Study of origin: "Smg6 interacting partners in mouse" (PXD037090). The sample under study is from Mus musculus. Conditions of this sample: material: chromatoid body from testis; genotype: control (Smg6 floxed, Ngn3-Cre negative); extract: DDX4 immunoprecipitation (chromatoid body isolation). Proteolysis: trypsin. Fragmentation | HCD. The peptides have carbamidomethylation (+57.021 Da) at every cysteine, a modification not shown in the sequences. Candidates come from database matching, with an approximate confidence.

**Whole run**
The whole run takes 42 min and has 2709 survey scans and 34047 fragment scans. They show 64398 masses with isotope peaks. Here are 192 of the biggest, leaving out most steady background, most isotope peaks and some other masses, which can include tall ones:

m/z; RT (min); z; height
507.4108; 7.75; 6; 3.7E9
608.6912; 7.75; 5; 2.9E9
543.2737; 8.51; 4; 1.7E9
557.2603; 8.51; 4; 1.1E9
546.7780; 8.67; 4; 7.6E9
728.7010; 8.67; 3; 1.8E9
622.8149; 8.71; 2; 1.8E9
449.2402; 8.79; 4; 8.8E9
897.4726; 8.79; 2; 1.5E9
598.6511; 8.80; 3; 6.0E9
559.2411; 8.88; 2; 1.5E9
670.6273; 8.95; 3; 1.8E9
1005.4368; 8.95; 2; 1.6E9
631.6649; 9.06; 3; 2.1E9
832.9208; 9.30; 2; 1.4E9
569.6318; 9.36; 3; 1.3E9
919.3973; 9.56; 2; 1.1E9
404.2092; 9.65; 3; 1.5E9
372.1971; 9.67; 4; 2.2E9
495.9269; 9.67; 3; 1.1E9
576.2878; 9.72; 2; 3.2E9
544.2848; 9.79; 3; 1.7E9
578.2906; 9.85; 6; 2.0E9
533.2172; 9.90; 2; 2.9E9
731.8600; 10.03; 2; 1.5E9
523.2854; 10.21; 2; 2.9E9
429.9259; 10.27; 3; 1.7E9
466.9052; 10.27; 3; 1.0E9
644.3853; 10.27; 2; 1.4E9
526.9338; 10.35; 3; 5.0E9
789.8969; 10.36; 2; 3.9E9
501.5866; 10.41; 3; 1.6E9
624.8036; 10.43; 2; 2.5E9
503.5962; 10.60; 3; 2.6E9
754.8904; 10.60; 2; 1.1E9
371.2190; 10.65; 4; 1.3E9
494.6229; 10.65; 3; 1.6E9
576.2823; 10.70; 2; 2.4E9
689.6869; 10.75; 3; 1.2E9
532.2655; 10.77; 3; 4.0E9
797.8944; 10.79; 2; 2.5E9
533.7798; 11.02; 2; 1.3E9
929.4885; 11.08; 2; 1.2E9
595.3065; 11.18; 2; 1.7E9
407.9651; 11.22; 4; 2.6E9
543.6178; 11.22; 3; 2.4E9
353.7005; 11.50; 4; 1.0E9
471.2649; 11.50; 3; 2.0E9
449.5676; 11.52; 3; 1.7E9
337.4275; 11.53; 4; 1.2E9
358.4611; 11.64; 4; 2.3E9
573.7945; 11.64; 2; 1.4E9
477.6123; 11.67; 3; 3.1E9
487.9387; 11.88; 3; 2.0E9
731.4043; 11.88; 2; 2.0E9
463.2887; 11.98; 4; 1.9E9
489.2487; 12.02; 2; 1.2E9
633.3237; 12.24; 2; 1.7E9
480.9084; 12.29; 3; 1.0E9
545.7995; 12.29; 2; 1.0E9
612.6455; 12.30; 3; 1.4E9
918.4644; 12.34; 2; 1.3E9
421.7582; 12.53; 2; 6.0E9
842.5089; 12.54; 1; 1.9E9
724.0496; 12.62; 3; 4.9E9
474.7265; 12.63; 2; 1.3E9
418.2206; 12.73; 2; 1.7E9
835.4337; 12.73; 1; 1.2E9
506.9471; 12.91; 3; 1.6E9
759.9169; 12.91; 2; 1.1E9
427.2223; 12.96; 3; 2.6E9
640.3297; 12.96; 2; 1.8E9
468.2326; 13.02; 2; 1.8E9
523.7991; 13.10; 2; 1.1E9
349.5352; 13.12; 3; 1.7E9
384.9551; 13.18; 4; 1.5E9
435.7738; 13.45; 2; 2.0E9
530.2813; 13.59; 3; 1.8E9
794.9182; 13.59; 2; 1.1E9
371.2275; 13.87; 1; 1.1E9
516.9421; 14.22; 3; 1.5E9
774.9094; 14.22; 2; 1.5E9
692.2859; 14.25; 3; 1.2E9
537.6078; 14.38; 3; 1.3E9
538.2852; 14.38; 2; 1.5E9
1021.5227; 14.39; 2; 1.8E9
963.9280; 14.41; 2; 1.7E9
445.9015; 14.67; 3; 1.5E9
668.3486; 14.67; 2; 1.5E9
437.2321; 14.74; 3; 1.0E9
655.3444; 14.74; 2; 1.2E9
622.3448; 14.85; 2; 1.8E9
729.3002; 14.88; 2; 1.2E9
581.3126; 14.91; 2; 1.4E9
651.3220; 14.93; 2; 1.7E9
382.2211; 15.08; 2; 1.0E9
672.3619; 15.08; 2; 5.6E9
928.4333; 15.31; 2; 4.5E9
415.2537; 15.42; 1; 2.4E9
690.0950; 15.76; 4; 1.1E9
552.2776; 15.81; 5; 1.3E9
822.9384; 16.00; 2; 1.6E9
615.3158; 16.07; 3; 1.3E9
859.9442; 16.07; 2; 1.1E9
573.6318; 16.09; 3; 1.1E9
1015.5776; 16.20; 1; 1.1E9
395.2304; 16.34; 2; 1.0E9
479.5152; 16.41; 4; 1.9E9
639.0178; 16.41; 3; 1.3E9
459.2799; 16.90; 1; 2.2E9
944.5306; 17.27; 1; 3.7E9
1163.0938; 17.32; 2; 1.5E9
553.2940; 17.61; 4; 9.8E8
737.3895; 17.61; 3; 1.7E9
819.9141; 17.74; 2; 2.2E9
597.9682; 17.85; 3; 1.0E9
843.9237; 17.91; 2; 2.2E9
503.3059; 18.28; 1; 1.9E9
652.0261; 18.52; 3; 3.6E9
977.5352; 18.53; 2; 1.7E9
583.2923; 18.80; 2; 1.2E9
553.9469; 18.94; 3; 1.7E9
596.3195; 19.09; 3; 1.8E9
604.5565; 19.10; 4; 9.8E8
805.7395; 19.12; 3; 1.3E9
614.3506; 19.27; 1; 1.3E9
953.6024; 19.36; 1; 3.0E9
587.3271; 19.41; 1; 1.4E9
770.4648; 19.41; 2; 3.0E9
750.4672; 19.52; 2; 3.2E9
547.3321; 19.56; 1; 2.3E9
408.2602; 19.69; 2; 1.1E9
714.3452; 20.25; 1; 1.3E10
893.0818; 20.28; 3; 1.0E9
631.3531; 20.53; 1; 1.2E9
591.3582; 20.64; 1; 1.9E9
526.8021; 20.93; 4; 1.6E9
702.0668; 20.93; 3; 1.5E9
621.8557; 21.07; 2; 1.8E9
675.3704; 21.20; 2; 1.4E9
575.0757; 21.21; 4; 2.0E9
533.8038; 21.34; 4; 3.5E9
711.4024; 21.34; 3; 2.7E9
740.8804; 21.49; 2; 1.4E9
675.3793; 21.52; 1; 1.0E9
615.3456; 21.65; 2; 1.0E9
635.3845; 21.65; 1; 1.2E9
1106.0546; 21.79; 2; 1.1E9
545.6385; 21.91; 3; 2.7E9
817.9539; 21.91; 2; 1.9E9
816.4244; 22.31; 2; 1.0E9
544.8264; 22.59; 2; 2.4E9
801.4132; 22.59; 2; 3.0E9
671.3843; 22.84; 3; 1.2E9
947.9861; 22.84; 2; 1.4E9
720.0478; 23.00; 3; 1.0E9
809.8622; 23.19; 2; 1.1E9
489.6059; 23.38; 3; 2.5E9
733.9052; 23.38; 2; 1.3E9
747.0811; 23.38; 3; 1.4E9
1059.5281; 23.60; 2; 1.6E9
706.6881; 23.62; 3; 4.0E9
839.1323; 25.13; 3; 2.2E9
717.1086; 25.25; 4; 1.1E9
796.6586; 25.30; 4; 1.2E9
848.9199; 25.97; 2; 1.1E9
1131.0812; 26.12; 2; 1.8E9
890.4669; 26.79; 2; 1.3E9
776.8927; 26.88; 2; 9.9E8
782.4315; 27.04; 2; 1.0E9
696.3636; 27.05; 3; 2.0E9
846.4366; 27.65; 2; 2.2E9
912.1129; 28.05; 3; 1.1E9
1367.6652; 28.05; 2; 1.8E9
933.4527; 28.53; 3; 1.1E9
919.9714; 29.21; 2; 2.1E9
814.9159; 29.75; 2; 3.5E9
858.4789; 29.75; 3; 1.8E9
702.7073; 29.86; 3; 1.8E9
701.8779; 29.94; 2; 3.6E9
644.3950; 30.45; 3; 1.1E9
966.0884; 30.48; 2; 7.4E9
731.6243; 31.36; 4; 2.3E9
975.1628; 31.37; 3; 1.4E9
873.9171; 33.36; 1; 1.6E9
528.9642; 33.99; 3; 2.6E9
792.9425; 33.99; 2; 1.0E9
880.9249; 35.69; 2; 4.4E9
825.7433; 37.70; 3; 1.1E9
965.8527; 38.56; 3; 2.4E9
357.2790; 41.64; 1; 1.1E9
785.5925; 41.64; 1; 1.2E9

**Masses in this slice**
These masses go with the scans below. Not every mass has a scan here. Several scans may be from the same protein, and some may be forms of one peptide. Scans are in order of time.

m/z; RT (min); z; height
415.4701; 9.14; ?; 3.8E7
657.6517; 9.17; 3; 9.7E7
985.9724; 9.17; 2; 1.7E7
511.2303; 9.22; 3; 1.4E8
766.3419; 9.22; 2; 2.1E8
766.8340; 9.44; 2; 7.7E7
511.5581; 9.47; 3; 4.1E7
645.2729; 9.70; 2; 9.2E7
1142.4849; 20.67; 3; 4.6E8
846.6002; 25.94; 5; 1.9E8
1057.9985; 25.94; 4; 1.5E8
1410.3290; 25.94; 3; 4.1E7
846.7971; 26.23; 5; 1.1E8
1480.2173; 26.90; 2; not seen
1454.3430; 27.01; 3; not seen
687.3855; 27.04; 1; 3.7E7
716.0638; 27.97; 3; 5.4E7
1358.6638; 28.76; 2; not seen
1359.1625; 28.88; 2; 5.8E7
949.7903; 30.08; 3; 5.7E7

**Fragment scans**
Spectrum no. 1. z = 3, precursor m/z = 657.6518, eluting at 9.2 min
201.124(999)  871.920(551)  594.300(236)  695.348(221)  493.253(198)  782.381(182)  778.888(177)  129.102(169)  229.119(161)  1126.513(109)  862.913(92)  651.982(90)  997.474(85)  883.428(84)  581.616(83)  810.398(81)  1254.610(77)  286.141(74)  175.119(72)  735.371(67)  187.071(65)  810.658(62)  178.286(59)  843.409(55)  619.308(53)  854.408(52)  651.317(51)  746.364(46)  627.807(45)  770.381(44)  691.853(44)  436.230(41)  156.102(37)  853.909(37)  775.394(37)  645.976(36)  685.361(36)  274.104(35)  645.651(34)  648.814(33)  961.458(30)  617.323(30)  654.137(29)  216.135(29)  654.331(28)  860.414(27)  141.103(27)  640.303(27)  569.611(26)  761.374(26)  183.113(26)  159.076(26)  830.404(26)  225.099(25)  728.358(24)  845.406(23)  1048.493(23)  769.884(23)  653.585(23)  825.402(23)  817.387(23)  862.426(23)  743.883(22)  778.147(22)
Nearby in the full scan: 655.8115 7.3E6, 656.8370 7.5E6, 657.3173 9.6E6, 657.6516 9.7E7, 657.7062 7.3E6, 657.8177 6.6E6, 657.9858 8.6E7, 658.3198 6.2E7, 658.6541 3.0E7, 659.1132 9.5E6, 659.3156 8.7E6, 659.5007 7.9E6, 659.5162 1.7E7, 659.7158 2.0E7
Peak labels:
m/z 175.119: y1
m/z 436.230: y4
m/z 493.253: y5
m/z 594.300: y6
m/z 695.348: y7
m/z 782.381: y8
m/z 883.428: y9
m/z 997.474: y10
m/z 1126.513: y11
m/z 1254.610: y12
m/z 627.807: y12^2
m/z 691.853: y13^2
m/z 735.371: y14^2
m/z 778.888: y15^2
m/z 843.409: y16^2
m/z 871.920: y17^2
m/z 581.616: y17^3
m/z 619.308: y18^3
m/z 229.119: b2
m/z 286.141: b3
m/z 769.884: y15-H2O^2
m/z 770.381: y15-NH3^2
m/z 862.913: y17-H2O^2
m/z 201.124: a2
m/z 651.982: prec-NH3^3
m/z 159.076: TG internal
m/z 187.071: GE internal
m/z 216.135: SK internal
m/z 274.104: GES internal
Possible identities:
- DIGESSKKENTSTTGGFGR | high
From: ATP-dependent RNA helicase DDX4 (Ddx4, Q61496)

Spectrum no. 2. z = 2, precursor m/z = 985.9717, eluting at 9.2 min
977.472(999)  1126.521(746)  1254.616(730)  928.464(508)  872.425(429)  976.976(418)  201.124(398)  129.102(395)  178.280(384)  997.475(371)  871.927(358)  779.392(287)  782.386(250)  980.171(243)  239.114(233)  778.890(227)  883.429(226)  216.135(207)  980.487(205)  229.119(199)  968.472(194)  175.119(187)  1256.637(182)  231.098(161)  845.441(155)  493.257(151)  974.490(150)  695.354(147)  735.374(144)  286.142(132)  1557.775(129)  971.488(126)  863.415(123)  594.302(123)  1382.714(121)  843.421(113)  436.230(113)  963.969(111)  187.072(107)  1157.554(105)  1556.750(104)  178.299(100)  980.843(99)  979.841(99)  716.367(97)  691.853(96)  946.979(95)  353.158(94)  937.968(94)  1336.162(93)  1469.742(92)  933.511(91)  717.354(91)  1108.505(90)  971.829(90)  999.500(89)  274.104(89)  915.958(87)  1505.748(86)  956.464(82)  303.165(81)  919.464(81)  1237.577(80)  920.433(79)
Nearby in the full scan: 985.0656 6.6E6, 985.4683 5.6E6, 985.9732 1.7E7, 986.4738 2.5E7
Same neutral mass as scan 1, at another charge and at about the same time. Shared peaks include that scan's y10, y11, y12, y13^2, y14^2, y15^2, y16^2 and y17^2.
Peak labels:
m/z 175.119: y1
m/z 436.230: y4
m/z 493.257: y5
m/z 594.302: y6
m/z 695.354: y7
m/z 782.386: y8
m/z 883.429: y9
m/z 997.475: y10
m/z 1126.521: y11
m/z 1254.616: y12
m/z 1382.714: y13
m/z 691.853: y13^2
m/z 1469.742: y14
m/z 735.374: y14^2
m/z 1556.750: y15
m/z 778.890: y15^2
m/z 843.421: y16^2
m/z 871.927: y17^2
m/z 928.464: y18^2
m/z 229.119: b2
m/z 286.142: b3
m/z 717.354: b7
m/z 845.441: b8
m/z 974.490: b9
m/z 1108.505: y11-H2O
m/z 1237.577: y12-NH3
m/z 863.415: y17-NH3^2
m/z 919.464: y18-H2O^2
m/z 956.464: b9-H2O
m/z 201.124: a2
m/z 976.976: prec-H2O^2
m/z 977.472: prec-NH3^2
m/z 187.072: GE internal
m/z 216.135: SK internal
m/z 274.104: GES internal
m/z 303.165: SSK internal
m/z 779.392: y15^2 M+1
m/z 872.425: y17^2 M+1
Possible identities:
- DIGESSKKENTSTTGGFGR | high
From: ATP-dependent RNA helicase DDX4 (Ddx4, Q61496)

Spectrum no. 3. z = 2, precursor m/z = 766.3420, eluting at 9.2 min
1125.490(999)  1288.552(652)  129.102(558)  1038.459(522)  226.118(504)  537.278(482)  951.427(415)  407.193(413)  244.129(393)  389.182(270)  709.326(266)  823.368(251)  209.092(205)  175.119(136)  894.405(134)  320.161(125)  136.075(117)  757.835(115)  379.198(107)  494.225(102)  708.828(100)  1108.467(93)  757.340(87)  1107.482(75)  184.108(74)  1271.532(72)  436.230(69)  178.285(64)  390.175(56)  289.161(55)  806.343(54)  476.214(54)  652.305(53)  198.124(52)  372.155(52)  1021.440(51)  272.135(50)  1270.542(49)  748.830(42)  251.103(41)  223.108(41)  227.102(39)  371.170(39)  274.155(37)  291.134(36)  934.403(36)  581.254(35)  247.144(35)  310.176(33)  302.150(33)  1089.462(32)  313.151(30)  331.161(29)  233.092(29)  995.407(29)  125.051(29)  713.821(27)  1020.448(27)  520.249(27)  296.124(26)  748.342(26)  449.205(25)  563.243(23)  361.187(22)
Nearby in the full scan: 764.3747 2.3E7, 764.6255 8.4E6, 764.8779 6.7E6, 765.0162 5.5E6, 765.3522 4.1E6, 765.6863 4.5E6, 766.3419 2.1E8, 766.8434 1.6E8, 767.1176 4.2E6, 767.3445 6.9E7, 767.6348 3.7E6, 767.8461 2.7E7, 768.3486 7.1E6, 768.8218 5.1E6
Peak labels:
m/z 175.119: y1
m/z 289.161: y2
m/z 436.230: y3
m/z 537.278: y4
m/z 652.305: y5
m/z 894.405: y8
m/z 951.427: y9
m/z 476.214: y9^2
m/z 1038.459: y10
m/z 1125.490: y11
m/z 1288.552: y12
m/z 708.828: y13^2
m/z 244.129: b2
m/z 407.193: b3
m/z 494.225: b4
m/z 581.254: b5
m/z 995.407: b10
m/z 272.135: y2-NH3
m/z 520.249: y4-NH3
m/z 934.403: y9-NH3
m/z 1020.448: y10-H2O
m/z 1021.440: y10-NH3
m/z 1107.482: y11-H2O
m/z 1108.467: y11-NH3
m/z 1270.542: y12-H2O
m/z 1271.532: y12-NH3
m/z 226.118: b2-H2O
m/z 227.102: b2-NH3
m/z 389.182: b3-H2O
m/z 379.198: a3
m/z 757.340: prec-H2O^2
m/z 757.835: prec-NH3^2
m/z 223.108: YS-CO internal
m/z 233.092: YS-H2O internal
m/z 251.103: YS internal
m/z 136.075: imm. Y
Possible identities:
- DKYSSGANGDTFNR | high
From: ATP-dependent RNA helicase DDX4 (Ddx4, Q61496)

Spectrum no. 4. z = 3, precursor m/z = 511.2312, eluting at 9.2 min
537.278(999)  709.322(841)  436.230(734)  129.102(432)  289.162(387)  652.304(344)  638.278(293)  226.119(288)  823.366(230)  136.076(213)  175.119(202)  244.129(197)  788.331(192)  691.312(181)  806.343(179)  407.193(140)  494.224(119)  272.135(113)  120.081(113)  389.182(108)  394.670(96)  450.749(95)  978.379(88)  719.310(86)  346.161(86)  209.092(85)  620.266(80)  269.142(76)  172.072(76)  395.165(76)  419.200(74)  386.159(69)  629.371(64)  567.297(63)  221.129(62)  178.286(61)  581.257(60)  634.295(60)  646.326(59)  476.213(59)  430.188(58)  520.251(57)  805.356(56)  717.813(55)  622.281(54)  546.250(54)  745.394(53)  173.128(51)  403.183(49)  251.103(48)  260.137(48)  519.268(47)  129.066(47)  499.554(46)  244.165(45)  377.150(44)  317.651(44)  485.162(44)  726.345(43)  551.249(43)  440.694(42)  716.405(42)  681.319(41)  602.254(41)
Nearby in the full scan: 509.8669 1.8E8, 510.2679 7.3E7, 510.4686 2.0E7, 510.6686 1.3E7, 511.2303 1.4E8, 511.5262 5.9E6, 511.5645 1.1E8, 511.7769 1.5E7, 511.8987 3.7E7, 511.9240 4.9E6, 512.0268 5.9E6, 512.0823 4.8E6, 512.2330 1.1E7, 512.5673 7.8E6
Same neutral mass as scan 3, in a different charge state and at about the same time. The peaks in common include that scan's b4, b5, y1, y2, y3, y4, y5 and y9^2.
Peak labels:
m/z 175.119: y1
m/z 289.162: y2
m/z 436.230: y3
m/z 537.278: y4
m/z 269.142: y4^2
m/z 652.304: y5
m/z 476.213: y9^2
m/z 430.188: y12^3
m/z 244.129: b2
m/z 407.193: b3
m/z 494.224: b4
m/z 581.257: b5
m/z 638.278: b6
m/z 709.322: b7
m/z 823.366: b8
m/z 440.694: b9^2
m/z 272.135: y2-NH3
m/z 419.200: y3-NH3
m/z 519.268: y4-H2O
m/z 520.251: y4-NH3
m/z 260.137: y4-H2O^2
m/z 634.295: y5-H2O
m/z 317.651: y5-H2O^2
m/z 226.119: b2-H2O
m/z 389.182: b3-H2O
m/z 620.266: b6-H2O
m/z 978.379: b10-NH3
m/z 681.319: a7
m/z 129.066: GA internal
m/z 172.072: NG internal
m/z 251.103: YS internal
m/z 120.081: imm. F
m/z 136.076: imm. Y
Possible identities:
- DKYSSGANGDTFNR | high
From: ATP-dependent RNA helicase DDX4 (Ddx4, Q61496)

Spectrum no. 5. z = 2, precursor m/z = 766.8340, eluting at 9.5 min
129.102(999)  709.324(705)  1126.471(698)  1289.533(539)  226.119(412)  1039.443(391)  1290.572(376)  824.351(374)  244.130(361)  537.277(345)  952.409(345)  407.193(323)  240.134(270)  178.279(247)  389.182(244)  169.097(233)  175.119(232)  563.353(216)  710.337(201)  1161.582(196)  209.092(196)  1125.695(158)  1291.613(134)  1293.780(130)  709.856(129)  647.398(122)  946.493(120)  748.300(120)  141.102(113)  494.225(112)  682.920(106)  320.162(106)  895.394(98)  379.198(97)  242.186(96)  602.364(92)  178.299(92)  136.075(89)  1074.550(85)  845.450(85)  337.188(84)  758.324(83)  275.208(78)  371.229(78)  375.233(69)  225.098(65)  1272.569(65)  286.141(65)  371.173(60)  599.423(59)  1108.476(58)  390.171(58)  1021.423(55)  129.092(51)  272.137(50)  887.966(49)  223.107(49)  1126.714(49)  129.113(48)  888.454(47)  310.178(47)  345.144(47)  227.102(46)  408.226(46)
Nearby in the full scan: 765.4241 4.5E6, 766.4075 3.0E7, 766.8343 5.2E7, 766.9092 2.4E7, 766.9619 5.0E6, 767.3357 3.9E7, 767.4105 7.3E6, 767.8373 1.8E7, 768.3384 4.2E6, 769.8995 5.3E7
Compared with scan 4, the neutral mass is about 0.98 Da heavier. Recurring here: that scan's b2, b3, b4, b7, y1 and y4. Shifted by that mass: that scan's b8 to 824.351.
Peak labels:
m/z 175.119: y1
m/z 537.277: y4
m/z 895.394: y8
m/z 952.409: y9
m/z 1039.443: y10
m/z 1126.471: y11
m/z 1289.533: y12
m/z 244.130: b2
m/z 407.193: b3
m/z 494.225: b4
m/z 709.324: b7
m/z 824.351: b8
m/z 272.137: y2-NH3
m/z 1021.423: y10-H2O
m/z 1108.476: y11-H2O
m/z 226.119: b2-H2O
m/z 227.102: b2-NH3
m/z 389.182: b3-H2O
m/z 390.171: b3-NH3
m/z 379.198: a3
m/z 758.324: prec-NH3^2
m/z 129.113: imm. R
m/z 136.075: imm. Y
Possible identities:
- DKYSSGAN[Deamidated]GDTFNR | high
From: ATP-dependent RNA helicase DDX4 (Ddx4, Q61496)

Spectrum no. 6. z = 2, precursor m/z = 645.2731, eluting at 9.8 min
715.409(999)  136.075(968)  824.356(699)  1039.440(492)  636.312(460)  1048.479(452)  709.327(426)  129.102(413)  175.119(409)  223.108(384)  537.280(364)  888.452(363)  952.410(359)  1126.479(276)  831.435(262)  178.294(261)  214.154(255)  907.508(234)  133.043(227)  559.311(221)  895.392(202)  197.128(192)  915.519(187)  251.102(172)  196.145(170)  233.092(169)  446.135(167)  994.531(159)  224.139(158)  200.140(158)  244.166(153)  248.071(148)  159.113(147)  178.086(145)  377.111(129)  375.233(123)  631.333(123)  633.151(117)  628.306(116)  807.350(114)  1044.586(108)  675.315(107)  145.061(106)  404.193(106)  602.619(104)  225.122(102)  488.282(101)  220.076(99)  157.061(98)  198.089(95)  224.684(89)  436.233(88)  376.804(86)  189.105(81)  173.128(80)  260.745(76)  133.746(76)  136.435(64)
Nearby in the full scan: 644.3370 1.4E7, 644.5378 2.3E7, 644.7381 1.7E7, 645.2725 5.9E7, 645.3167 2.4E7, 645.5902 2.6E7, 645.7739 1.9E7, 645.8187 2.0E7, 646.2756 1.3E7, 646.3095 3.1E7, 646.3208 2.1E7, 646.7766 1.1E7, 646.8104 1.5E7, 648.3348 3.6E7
Compared with scan 5, this peptide measures about 243.12 Da lighter. Shared peaks include scan 5's y1, y4, y8, y9, y10 and y11. Moved by the same mass: scan 5's b4 to 251.102 (b2 here).
Peak labels:
m/z 175.119: y1
m/z 436.233: y3
m/z 537.280: y4
m/z 709.327: y6
m/z 824.356: y7
m/z 895.392: y8
m/z 952.410: y9
m/z 1039.440: y10
m/z 1126.479: y11
m/z 251.102: b2
m/z 233.092: b2-H2O
m/z 223.108: a2
m/z 136.075: imm. Y
Possible identities:
- YSSGAN[Deamidated]GDTFNR | high
From: ATP-dependent RNA helicase DDX4 (Ddx4, Q61496)

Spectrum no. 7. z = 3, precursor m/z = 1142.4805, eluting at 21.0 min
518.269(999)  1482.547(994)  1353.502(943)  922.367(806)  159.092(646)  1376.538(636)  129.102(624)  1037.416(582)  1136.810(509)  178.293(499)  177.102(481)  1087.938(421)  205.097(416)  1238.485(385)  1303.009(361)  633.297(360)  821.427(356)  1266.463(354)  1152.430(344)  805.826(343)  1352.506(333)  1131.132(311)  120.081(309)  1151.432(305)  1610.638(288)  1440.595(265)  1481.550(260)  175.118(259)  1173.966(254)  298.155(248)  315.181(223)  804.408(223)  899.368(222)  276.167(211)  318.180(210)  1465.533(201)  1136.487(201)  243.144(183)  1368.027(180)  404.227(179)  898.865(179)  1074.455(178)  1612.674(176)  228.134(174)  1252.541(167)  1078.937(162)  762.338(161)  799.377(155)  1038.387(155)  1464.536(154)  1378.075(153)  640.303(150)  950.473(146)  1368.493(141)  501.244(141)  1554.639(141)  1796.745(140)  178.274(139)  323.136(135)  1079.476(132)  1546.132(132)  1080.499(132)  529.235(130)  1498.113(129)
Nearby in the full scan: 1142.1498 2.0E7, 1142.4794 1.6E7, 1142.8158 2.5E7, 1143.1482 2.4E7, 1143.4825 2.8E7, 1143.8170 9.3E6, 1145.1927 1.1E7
Peak labels:
m/z 175.118: y1
m/z 276.167: y2
m/z 404.227: y3
m/z 518.269: y4
m/z 633.297: y5
m/z 762.338: y6
m/z 922.367: y7
m/z 1151.432: y9
m/z 1266.463: y10
m/z 1353.502: y11
m/z 1482.547: y12
m/z 1610.638: y13
m/z 805.826: y13^2
m/z 1796.745: y14
m/z 898.865: y14^2
m/z 1087.938: y18^2
m/z 1173.966: y20^2
m/z 1238.485: y21^2
m/z 1303.009: y22^2
m/z 1376.538: y23^2
m/z 1440.595: y24^2
m/z 1554.639: y26^2
m/z 1074.455: y27^3
m/z 205.097: b2
m/z 318.180: b3
m/z 821.427: b7
m/z 950.473: b8
m/z 1080.499: b19^2
m/z 1252.541: b22^2
m/z 501.244: y4-NH3
m/z 1464.536: y12-H2O
m/z 1465.533: y12-NH3
m/z 1078.937: y18-H2O^2
m/z 1368.027: y23-NH3^2
m/z 1546.132: y26-NH3^2
m/z 529.235: b5-NH3
m/z 804.408: b7-NH3
m/z 1612.674: b15-NH3
m/z 177.102: a2
m/z 1136.487: prec-H2O^3
m/z 1136.810: prec-NH3^3
m/z 228.134: LN internal
m/z 243.144: NK internal
m/z 315.181: WK internal
m/z 120.081: imm. F
m/z 159.092: imm. W
m/z 899.368: y14^2 M+1
m/z 1152.430: y9 M+1
Possible identities:
- GFLNNKFEEGDSSGFWKESN[Deamidated]NDCEDNQTR | low
- GFLNNKFEEGDSSGFWKESNN[Deamidated]DCEDNQTR | very low
The doubt is over which residue is modified.
From: ATP-dependent RNA helicase DDX4 (Ddx4, Q61496), if the peptide is right

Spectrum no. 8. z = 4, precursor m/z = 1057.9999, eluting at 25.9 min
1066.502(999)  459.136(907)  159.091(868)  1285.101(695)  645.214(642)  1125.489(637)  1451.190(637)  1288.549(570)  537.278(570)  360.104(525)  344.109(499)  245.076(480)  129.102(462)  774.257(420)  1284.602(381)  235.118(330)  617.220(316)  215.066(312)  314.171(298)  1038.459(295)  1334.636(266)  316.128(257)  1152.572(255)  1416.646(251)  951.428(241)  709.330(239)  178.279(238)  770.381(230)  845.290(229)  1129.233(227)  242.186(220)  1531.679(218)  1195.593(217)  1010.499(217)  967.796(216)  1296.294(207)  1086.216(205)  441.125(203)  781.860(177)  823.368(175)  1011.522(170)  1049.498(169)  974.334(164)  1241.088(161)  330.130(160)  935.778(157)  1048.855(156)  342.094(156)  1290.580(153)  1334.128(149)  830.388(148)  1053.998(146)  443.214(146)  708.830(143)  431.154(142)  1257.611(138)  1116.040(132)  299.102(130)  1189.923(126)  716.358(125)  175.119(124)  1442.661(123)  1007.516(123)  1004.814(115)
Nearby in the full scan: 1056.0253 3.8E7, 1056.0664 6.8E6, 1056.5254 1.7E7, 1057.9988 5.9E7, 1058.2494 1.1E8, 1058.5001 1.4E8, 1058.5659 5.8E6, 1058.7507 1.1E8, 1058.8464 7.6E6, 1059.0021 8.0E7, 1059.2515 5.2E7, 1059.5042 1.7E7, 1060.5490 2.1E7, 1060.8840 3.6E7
Compared with scan 3, the neutral mass is about 2697.30 Da heavier. The peaks in common include that scan's y1, y4, y9, y10, y11, y12 and y13^2.
Peak labels:
m/z 175.119: y1
m/z 537.278: y4
m/z 709.330: y6
m/z 823.368: y7
m/z 951.428: y9
m/z 1038.459: y10
m/z 1125.489: y11
m/z 1288.549: y12
m/z 1416.646: y13
m/z 708.830: y13^2
m/z 1531.679: y14
m/z 830.388: y15^2
m/z 1066.502: y19^2
m/z 1116.040: y20^2
m/z 1241.088: y22^2
m/z 1284.602: y23^2
m/z 1334.128: y24^2
m/z 1451.190: y26^2
m/z 967.796: y26^3
m/z 1010.499: y27^3
m/z 1152.572: y31^3
m/z 1195.593: y32^3
m/z 1257.611: y33^3
m/z 215.066: b2
m/z 344.109: b3
m/z 459.136: b4
m/z 645.214: b5
m/z 774.257: b6
m/z 845.290: b7
m/z 974.334: b8
m/z 781.860: b13^2
m/z 1049.498: b18^2
m/z 441.125: b4-H2O
m/z 617.220: a5
m/z 235.118: PH internal
m/z 242.186: LK internal
m/z 245.076: DE internal
m/z 314.171: AEI internal
m/z 316.128: WE internal
m/z 330.130: EAE internal
m/z 342.094: DED-H2O internal
m/z 360.104: DED internal
m/z 431.154: EDW internal
m/z 443.214: EAEI internal
m/z 716.358: PVFEKD internal
m/z 159.091: imm. W
m/z 1285.101: y23^2 M+1
m/z 1334.636: y24^2 M+1
Possible identities:
- [Acetyl]-GDEDWEAEILKPHVSSYVPVFEKDKYSSGANGDTFNR | high
From: ATP-dependent RNA helicase DDX4 (Ddx4, Q61496)

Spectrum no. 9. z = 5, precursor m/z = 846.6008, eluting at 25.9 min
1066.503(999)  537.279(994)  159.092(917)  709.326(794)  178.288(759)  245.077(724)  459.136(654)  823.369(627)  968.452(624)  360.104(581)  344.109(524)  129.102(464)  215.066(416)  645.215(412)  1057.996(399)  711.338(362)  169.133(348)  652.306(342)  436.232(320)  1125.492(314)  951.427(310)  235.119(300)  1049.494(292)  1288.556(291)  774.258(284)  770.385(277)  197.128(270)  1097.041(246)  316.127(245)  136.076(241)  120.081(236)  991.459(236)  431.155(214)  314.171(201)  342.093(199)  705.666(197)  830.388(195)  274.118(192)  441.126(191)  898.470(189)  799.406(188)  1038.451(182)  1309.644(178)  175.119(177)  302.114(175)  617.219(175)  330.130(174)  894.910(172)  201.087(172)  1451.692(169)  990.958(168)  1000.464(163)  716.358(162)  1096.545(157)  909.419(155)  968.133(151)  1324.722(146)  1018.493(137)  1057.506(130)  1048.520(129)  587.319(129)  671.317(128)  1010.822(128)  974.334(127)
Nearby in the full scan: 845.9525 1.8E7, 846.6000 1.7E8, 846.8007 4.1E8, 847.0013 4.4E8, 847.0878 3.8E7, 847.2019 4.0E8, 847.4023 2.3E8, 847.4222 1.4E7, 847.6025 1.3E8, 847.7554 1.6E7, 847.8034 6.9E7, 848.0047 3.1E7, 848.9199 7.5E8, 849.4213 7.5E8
The same neutral mass as scan 8, at another charge and at about the same time. Recurring here: scan 8's y6, y7, y9, y10, y11, y12, y15^2 and y19^2.
Peak labels:
m/z 175.119: y1
m/z 436.232: y3
m/z 537.279: y4
m/z 652.306: y5
m/z 709.326: y6
m/z 823.369: y7
m/z 951.427: y9
m/z 1038.451: y10
m/z 1125.492: y11
m/z 1288.556: y12
m/z 830.388: y15^2
m/z 894.910: y16^2
m/z 968.452: y17^2
m/z 1066.503: y19^2
m/z 711.338: y19^3
m/z 215.066: b2
m/z 344.109: b3
m/z 459.136: b4
m/z 645.215: b5
m/z 774.258: b6
m/z 974.334: b8
m/z 1049.494: b18^2
m/z 1057.506: y19-H2O^2
m/z 1057.996: y19-NH3^2
m/z 441.126: b4-H2O
m/z 909.419: b16-H2O^2
m/z 990.958: b17-H2O^2
m/z 617.219: a5
m/z 169.133: VP-CO internal
m/z 197.128: VP internal
m/z 201.087: EA internal
m/z 235.119: PH internal
m/z 245.077: DE internal
m/z 274.118: DW-CO internal
m/z 302.114: DW internal
m/z 314.171: AEI internal
m/z 316.127: WE internal
m/z 330.130: EAE internal
m/z 342.093: DED-H2O internal
m/z 360.104: DED internal
m/z 431.155: EDW internal
m/z 671.317: PHVSSY internal
m/z 716.358: PVFEKD internal
m/z 120.081: imm. F
m/z 136.076: imm. Y
m/z 159.092: imm. W
m/z 991.459: b17-H2O^2 M+1
Possible identities:
- [Acetyl]-GDEDWEAEILKPHVSSYVPVFEKDKYSSGANGDTFNR | high
From: ATP-dependent RNA helicase DDX4 (Ddx4, Q61496)

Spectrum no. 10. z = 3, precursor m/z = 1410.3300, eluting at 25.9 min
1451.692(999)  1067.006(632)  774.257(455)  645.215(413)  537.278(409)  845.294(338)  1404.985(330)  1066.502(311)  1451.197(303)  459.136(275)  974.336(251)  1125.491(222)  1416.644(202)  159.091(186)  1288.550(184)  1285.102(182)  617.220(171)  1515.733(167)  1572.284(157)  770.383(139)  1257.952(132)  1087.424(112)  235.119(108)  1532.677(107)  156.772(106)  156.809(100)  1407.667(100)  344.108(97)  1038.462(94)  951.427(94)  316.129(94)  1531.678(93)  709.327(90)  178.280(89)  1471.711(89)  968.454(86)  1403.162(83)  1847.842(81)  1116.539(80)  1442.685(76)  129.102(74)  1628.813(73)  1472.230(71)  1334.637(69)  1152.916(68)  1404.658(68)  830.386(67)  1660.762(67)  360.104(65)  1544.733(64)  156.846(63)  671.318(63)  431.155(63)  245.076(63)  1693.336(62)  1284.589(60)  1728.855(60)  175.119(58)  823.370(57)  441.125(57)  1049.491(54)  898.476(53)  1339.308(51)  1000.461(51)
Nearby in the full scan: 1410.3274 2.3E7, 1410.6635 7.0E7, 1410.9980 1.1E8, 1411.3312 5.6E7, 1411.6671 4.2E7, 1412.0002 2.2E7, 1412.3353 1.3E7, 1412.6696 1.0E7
The same neutral mass as scan 9, at another charge and at about the same time. Shared peaks include that scan's y7, y9, y10, y11, y12, y15^2, y17^2 and y19^2.
Peak labels:
m/z 175.119: y1
m/z 537.278: y4
m/z 709.327: y6
m/z 823.370: y7
m/z 951.427: y9
m/z 1038.462: y10
m/z 1125.491: y11
m/z 1288.550: y12
m/z 1416.644: y13
m/z 1531.678: y14
m/z 830.386: y15^2
m/z 968.454: y17^2
m/z 1066.502: y19^2
m/z 1451.197: y26^2
m/z 344.108: b3
m/z 459.136: b4
m/z 645.215: b5
m/z 774.257: b6
m/z 845.294: b7
m/z 974.336: b8
m/z 1087.424: b9
m/z 1049.491: b18^2
m/z 1442.685: y26-NH3^2
m/z 441.125: b4-H2O
m/z 617.220: a5
m/z 1404.658: prec-NH3^3
m/z 235.119: PH internal
m/z 245.076: DE internal
m/z 316.129: WE internal
m/z 360.104: DED internal
m/z 431.155: EDW internal
m/z 671.318: PHVSSY internal
m/z 159.091: imm. W
m/z 1067.006: y19^2 M+1
m/z 1451.692: y26^2 M+1
m/z 1532.677: y14 M+1
Possible identities:
- [Acetyl]-GDEDWEAEILKPHVSSYVPVFEKDKYSSGANGDTFNR | high
From: ATP-dependent RNA helicase DDX4 (Ddx4, Q61496)

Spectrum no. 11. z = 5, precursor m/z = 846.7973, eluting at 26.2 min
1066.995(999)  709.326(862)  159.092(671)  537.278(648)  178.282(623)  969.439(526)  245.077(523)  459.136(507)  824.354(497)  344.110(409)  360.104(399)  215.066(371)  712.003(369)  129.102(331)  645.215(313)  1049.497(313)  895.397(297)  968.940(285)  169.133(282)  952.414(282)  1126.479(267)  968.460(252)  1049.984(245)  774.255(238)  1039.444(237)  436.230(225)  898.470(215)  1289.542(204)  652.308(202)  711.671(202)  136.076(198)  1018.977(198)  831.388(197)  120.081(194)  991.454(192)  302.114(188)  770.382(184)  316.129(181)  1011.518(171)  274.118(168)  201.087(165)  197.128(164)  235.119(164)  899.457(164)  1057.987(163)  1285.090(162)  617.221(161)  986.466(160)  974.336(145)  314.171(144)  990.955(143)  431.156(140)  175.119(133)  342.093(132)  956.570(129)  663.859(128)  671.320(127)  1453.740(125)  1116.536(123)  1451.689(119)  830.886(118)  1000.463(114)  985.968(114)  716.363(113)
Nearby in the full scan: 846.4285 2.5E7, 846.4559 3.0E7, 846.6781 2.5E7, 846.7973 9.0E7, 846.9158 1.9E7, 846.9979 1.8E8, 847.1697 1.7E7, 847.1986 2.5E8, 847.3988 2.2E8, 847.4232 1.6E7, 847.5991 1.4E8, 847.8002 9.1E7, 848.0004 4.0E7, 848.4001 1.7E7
Peak labels:
m/z 175.119: y1
m/z 436.230: y3
m/z 537.278: y4
m/z 652.308: y5
m/z 709.326: y6
m/z 968.460: y17^2
m/z 1000.463: b17^2
m/z 1049.984: b18^2
m/z 1057.987: y19-NH3^2
m/z 991.454: b17-H2O^2
m/z 314.171: AEI internal
m/z 342.093: DED-H2O internal
m/z 360.104: DED internal
m/z 431.156: EDW internal
m/z 671.320: PHVSSY internal
m/z 716.363: PVFEKD internal
m/z 120.081: imm. F
m/z 136.076: imm. Y
m/z 159.092: imm. W
Possible identities:
- [Carbamyl]-GDEDWEAEILKPHVSSYVPVFEKDKYSSGANGDTFNR | very low
From: ATP-dependent RNA helicase DDX4 (Ddx4, Q61496), if the peptide is right

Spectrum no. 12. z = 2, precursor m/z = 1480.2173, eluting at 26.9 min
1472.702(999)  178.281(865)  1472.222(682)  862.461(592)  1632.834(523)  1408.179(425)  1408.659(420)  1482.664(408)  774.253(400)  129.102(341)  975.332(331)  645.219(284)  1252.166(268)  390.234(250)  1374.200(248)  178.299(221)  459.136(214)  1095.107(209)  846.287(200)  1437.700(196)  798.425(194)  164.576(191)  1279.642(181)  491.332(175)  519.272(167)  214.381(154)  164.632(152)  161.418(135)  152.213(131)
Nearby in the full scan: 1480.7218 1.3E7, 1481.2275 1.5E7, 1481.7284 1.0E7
Relative to scan 9, this peptide measures about 1269.55 Da lighter. Recurring here: that scan's b4, b5 and b6.
Peak labels:
m/z 390.234: y3
m/z 519.272: y4
m/z 862.461: y7
m/z 459.136: b4
m/z 645.219: b5
m/z 774.253: b6
m/z 129.102: y1-H2O
Possible identities:
- [Acetyl]-GDEDWEAEILKPHVSSYVPVFEKDK | fairly high
From: ATP-dependent RNA helicase DDX4 (Ddx4, Q61496)

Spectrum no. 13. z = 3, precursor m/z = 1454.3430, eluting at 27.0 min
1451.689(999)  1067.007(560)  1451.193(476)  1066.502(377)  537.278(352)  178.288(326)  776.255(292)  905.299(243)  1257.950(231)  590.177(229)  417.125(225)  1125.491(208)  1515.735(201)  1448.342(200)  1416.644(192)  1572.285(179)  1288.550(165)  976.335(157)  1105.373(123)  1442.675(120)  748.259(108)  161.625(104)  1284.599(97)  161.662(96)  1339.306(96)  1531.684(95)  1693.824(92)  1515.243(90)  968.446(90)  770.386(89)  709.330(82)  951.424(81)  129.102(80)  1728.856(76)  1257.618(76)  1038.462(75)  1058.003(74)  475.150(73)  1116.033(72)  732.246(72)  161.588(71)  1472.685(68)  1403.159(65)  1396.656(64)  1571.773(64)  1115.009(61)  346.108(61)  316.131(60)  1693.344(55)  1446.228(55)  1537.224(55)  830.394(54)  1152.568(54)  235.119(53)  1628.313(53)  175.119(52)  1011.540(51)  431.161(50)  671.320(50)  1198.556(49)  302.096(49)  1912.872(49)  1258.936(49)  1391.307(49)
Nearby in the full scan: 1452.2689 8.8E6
Peak labels: none made
Possible identities: unassigned

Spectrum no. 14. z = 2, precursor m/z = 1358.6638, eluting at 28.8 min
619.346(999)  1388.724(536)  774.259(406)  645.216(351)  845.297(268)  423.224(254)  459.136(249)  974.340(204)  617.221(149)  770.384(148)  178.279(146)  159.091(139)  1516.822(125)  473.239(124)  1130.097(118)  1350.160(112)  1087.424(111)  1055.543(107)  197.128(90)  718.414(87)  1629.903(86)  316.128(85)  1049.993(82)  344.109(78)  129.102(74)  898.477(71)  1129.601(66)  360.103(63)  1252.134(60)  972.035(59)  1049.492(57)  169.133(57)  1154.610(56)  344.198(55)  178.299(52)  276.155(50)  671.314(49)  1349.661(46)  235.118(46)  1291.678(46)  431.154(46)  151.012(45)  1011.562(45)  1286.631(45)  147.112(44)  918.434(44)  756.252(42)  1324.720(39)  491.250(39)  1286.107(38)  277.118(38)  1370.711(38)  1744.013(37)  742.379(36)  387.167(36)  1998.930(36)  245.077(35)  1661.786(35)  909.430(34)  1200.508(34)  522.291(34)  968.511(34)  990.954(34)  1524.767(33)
Relative to scan 12, the neutral mass is about 243.11 Da lighter. The peaks in common include scan 12's b4, b5 and b6. Moved by the same mass: scan 12's y7 to 619.346 (y5 here).
Peak labels:
m/z 147.112: y1
m/z 276.155: y2
m/z 423.224: y3
m/z 522.291: y4
m/z 619.346: y5
m/z 718.414: y6
m/z 968.511: y8
m/z 1055.543: y9
m/z 1154.610: y10
m/z 1291.678: y11
m/z 1388.724: y12
m/z 1516.822: y13
m/z 1629.903: y14
m/z 972.035: y17^2
m/z 1129.601: y19^2
m/z 344.109: b3
m/z 459.136: b4
m/z 645.216: b5
m/z 774.259: b6
m/z 845.297: b7
m/z 974.340: b8
m/z 1087.424: b9
m/z 1200.508: b10
m/z 1661.786: b14
m/z 918.434: b16^2
m/z 1049.492: b18^2
m/z 129.102: y1-H2O
m/z 1370.711: y12-H2O
m/z 756.252: b6-H2O
m/z 909.430: b16-H2O^2
m/z 990.954: b17-H2O^2
m/z 617.221: a5
m/z 1349.661: prec-H2O^2
m/z 1350.160: prec-NH3^2
m/z 169.133: VP-CO internal
m/z 197.128: VP internal
m/z 235.118: PH internal
m/z 245.077: DE internal
m/z 277.118: FE internal
m/z 316.128: WE internal
m/z 344.198: PVF internal
m/z 360.103: DED internal
m/z 387.167: WEA internal
m/z 431.154: EDW internal
m/z 473.239: PVFE internal
m/z 671.314: PHVSSY internal
m/z 159.091: imm. W
m/z 1049.993: b18^2 M+1
m/z 1130.097: y19^2 M+1
Possible identities:
- [Acetyl]-GDEDWEAEILKPHVSSYVPVFEK | high
From: ATP-dependent RNA helicase DDX4 (Ddx4, Q61496)

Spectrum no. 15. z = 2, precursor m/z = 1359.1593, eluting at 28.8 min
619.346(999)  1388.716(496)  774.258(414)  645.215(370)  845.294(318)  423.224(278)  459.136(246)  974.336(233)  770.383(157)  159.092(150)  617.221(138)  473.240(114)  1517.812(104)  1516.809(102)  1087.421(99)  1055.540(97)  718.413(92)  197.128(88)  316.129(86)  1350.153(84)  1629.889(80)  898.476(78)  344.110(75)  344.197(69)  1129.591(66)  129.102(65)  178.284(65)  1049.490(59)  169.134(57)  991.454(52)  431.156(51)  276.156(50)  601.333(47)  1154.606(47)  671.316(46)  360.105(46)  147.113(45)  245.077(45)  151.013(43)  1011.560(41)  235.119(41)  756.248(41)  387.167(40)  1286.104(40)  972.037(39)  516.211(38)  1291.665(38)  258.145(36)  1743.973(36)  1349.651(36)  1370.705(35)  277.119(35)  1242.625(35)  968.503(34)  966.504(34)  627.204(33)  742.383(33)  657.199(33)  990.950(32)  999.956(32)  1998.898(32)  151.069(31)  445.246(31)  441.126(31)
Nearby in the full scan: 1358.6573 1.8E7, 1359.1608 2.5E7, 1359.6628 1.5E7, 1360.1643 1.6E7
Relative to scan 14, this peptide measures about 0.99 Da heavier. The peaks in common include scan 14's y9, y10, y11, y12, y13, y14, y17^2 and y19^2.
Peak labels:
m/z 147.113: y1
m/z 276.156: y2
m/z 423.224: y3
m/z 619.346: y5
m/z 718.413: y6
m/z 968.503: y8
m/z 1055.540: y9
m/z 1154.606: y10
m/z 1291.665: y11
m/z 1388.716: y12
m/z 1516.809: y13
m/z 1629.889: y14
m/z 972.037: y17^2
m/z 1129.591: y19^2
m/z 1286.104: b22^2
m/z 129.102: y1-H2O
m/z 258.145: y2-H2O
m/z 601.333: y5-H2O
m/z 1370.705: y12-H2O
m/z 1242.625: y21-H2O^2
m/z 991.454: b17-H2O^2
m/z 1350.153: prec-H2O^2
m/z 169.134: VP-CO internal
m/z 197.128: VP internal
m/z 235.119: PH internal
m/z 245.077: DE internal
m/z 277.119: FE internal
m/z 316.129: WE internal
m/z 344.197: PVF internal
m/z 360.105: DED internal
m/z 387.167: WEA internal
m/z 431.156: EDW internal
m/z 473.240: PVFE internal
m/z 516.211: WEAE internal
m/z 671.316: PHVSSY internal
m/z 159.092: imm. W
m/z 1517.812: y13 M+1
Possible identities:
- [Carbamyl]-GDEDWEAEILKPHVSSYVPVFEK | low
From: ATP-dependent RNA helicase DDX4 (Ddx4, Q61496), if the peptide is right

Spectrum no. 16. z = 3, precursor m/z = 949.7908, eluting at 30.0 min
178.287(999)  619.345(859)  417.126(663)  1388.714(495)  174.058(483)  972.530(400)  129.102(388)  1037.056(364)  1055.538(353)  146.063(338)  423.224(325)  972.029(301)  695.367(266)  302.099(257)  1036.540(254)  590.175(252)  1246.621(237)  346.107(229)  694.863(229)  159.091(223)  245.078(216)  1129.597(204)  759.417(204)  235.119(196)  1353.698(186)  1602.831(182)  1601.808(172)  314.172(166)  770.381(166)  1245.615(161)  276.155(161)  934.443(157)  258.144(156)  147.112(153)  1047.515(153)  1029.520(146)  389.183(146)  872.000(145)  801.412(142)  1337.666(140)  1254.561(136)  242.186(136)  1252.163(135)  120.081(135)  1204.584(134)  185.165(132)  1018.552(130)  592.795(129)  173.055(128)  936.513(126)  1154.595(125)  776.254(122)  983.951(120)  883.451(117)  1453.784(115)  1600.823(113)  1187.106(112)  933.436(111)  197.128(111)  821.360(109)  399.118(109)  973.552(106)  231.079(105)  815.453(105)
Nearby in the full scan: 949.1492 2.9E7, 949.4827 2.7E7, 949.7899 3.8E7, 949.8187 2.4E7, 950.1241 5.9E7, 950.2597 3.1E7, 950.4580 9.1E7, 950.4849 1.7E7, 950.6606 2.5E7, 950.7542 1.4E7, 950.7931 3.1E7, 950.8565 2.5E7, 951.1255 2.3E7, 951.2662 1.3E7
Compared with scan 14, the neutral mass is about 131.04 Da heavier. Shared peaks include scan 14's y1, y2, y3, y5, y9, y12, y17^2 and y19^2. Moved by the same mass, divided by the ion's charge: that scan's b4 to 590.175 (b5 here), b5 to 776.254 (b6 here), b16^2 to 983.951 (b17^2 here).
Peak labels:
m/z 147.112: y1
m/z 276.155: y2
m/z 423.224: y3
m/z 619.345: y5
m/z 1055.538: y9
m/z 1388.714: y12
m/z 694.863: y12^2
m/z 815.453: y14^2
m/z 872.000: y15^2
m/z 936.513: y16^2
m/z 972.029: y17^2
m/z 1129.597: y19^2
m/z 1187.106: y20^2
m/z 1337.666: y23^2
m/z 174.058: b1
m/z 231.079: b2
m/z 346.107: b3
m/z 590.175: b5
m/z 776.254: b6
m/z 983.951: b17^2
m/z 129.102: y1-H2O
m/z 258.144: y2-H2O
m/z 146.063: a1
m/z 173.055: GD internal
m/z 197.128: VP internal
m/z 235.119: PH internal
m/z 242.186: LK internal
m/z 245.078: DE internal
m/z 302.099: GDE internal
m/z 314.172: AEI internal
m/z 417.126: GDED internal
m/z 120.081: imm. F
m/z 159.091: imm. W
m/z 695.367: y12^2 M+1
m/z 972.530: y17^2 M+1
Possible identities:
- [Acetyl]-MGDEDWEAEILKPHVSSYVPVFEK | high
From: ATP-dependent RNA helicase DDX4 (Ddx4, Q61496)

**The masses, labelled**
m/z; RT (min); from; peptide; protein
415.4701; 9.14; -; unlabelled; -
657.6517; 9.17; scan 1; DIGESSKKENTSTTGGFGR; Ddx4
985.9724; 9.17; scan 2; DIGESSKKENTSTTGGFGR; Ddx4
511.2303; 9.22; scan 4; DKYSSGANGDTFNR; Ddx4
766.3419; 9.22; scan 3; DKYSSGANGDTFNR; Ddx4
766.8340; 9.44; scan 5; DKYSSGAN[Deamidated]GDTFNR; Ddx4
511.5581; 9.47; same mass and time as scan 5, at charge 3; DKYSSGAN[Deamidated]GDTFNR; Ddx4
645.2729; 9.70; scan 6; YSSGAN[Deamidated]GDTFNR; Ddx4
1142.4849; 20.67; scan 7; GFLNNKFEEGDSSGFWKESN[Deamidated]NDCEDNQTR (uncertain); Ddx4, if the peptide is right
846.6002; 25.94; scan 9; [Acetyl]-GDEDWEAEILKPHVSSYVPVFEKDKYSSGANGDTFNR; Ddx4
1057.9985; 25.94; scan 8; [Acetyl]-GDEDWEAEILKPHVSSYVPVFEKDKYSSGANGDTFNR; Ddx4
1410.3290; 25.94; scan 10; [Acetyl]-GDEDWEAEILKPHVSSYVPVFEKDKYSSGANGDTFNR; Ddx4
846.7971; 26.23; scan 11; [Carbamyl]-GDEDWEAEILKPHVSSYVPVFEKDKYSSGANGDTFNR (only a guess); Ddx4, if the peptide is right
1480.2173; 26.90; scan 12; [Acetyl]-GDEDWEAEILKPHVSSYVPVFEKDK; Ddx4
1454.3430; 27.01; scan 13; unlabelled; -
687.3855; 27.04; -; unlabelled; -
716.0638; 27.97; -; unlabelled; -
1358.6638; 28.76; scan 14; [Acetyl]-GDEDWEAEILKPHVSSYVPVFEK; Ddx4
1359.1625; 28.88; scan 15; [Carbamyl]-GDEDWEAEILKPHVSSYVPVFEK (uncertain); Ddx4, if the peptide is right
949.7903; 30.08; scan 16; [Acetyl]-MGDEDWEAEILKPHVSSYVPVFEK; Ddx4

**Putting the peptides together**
- Scans 1, 2, 3, 4, 5, 6, 8, 9, 10, 12, 14 and 16: 7 peptides of ATP-dependent RNA helicase DDX4 (Ddx4, Q61496). These scans cover residues 1-38 and 44-62 of its 702 residues. Scans 7, 11 and 15 may belong here too.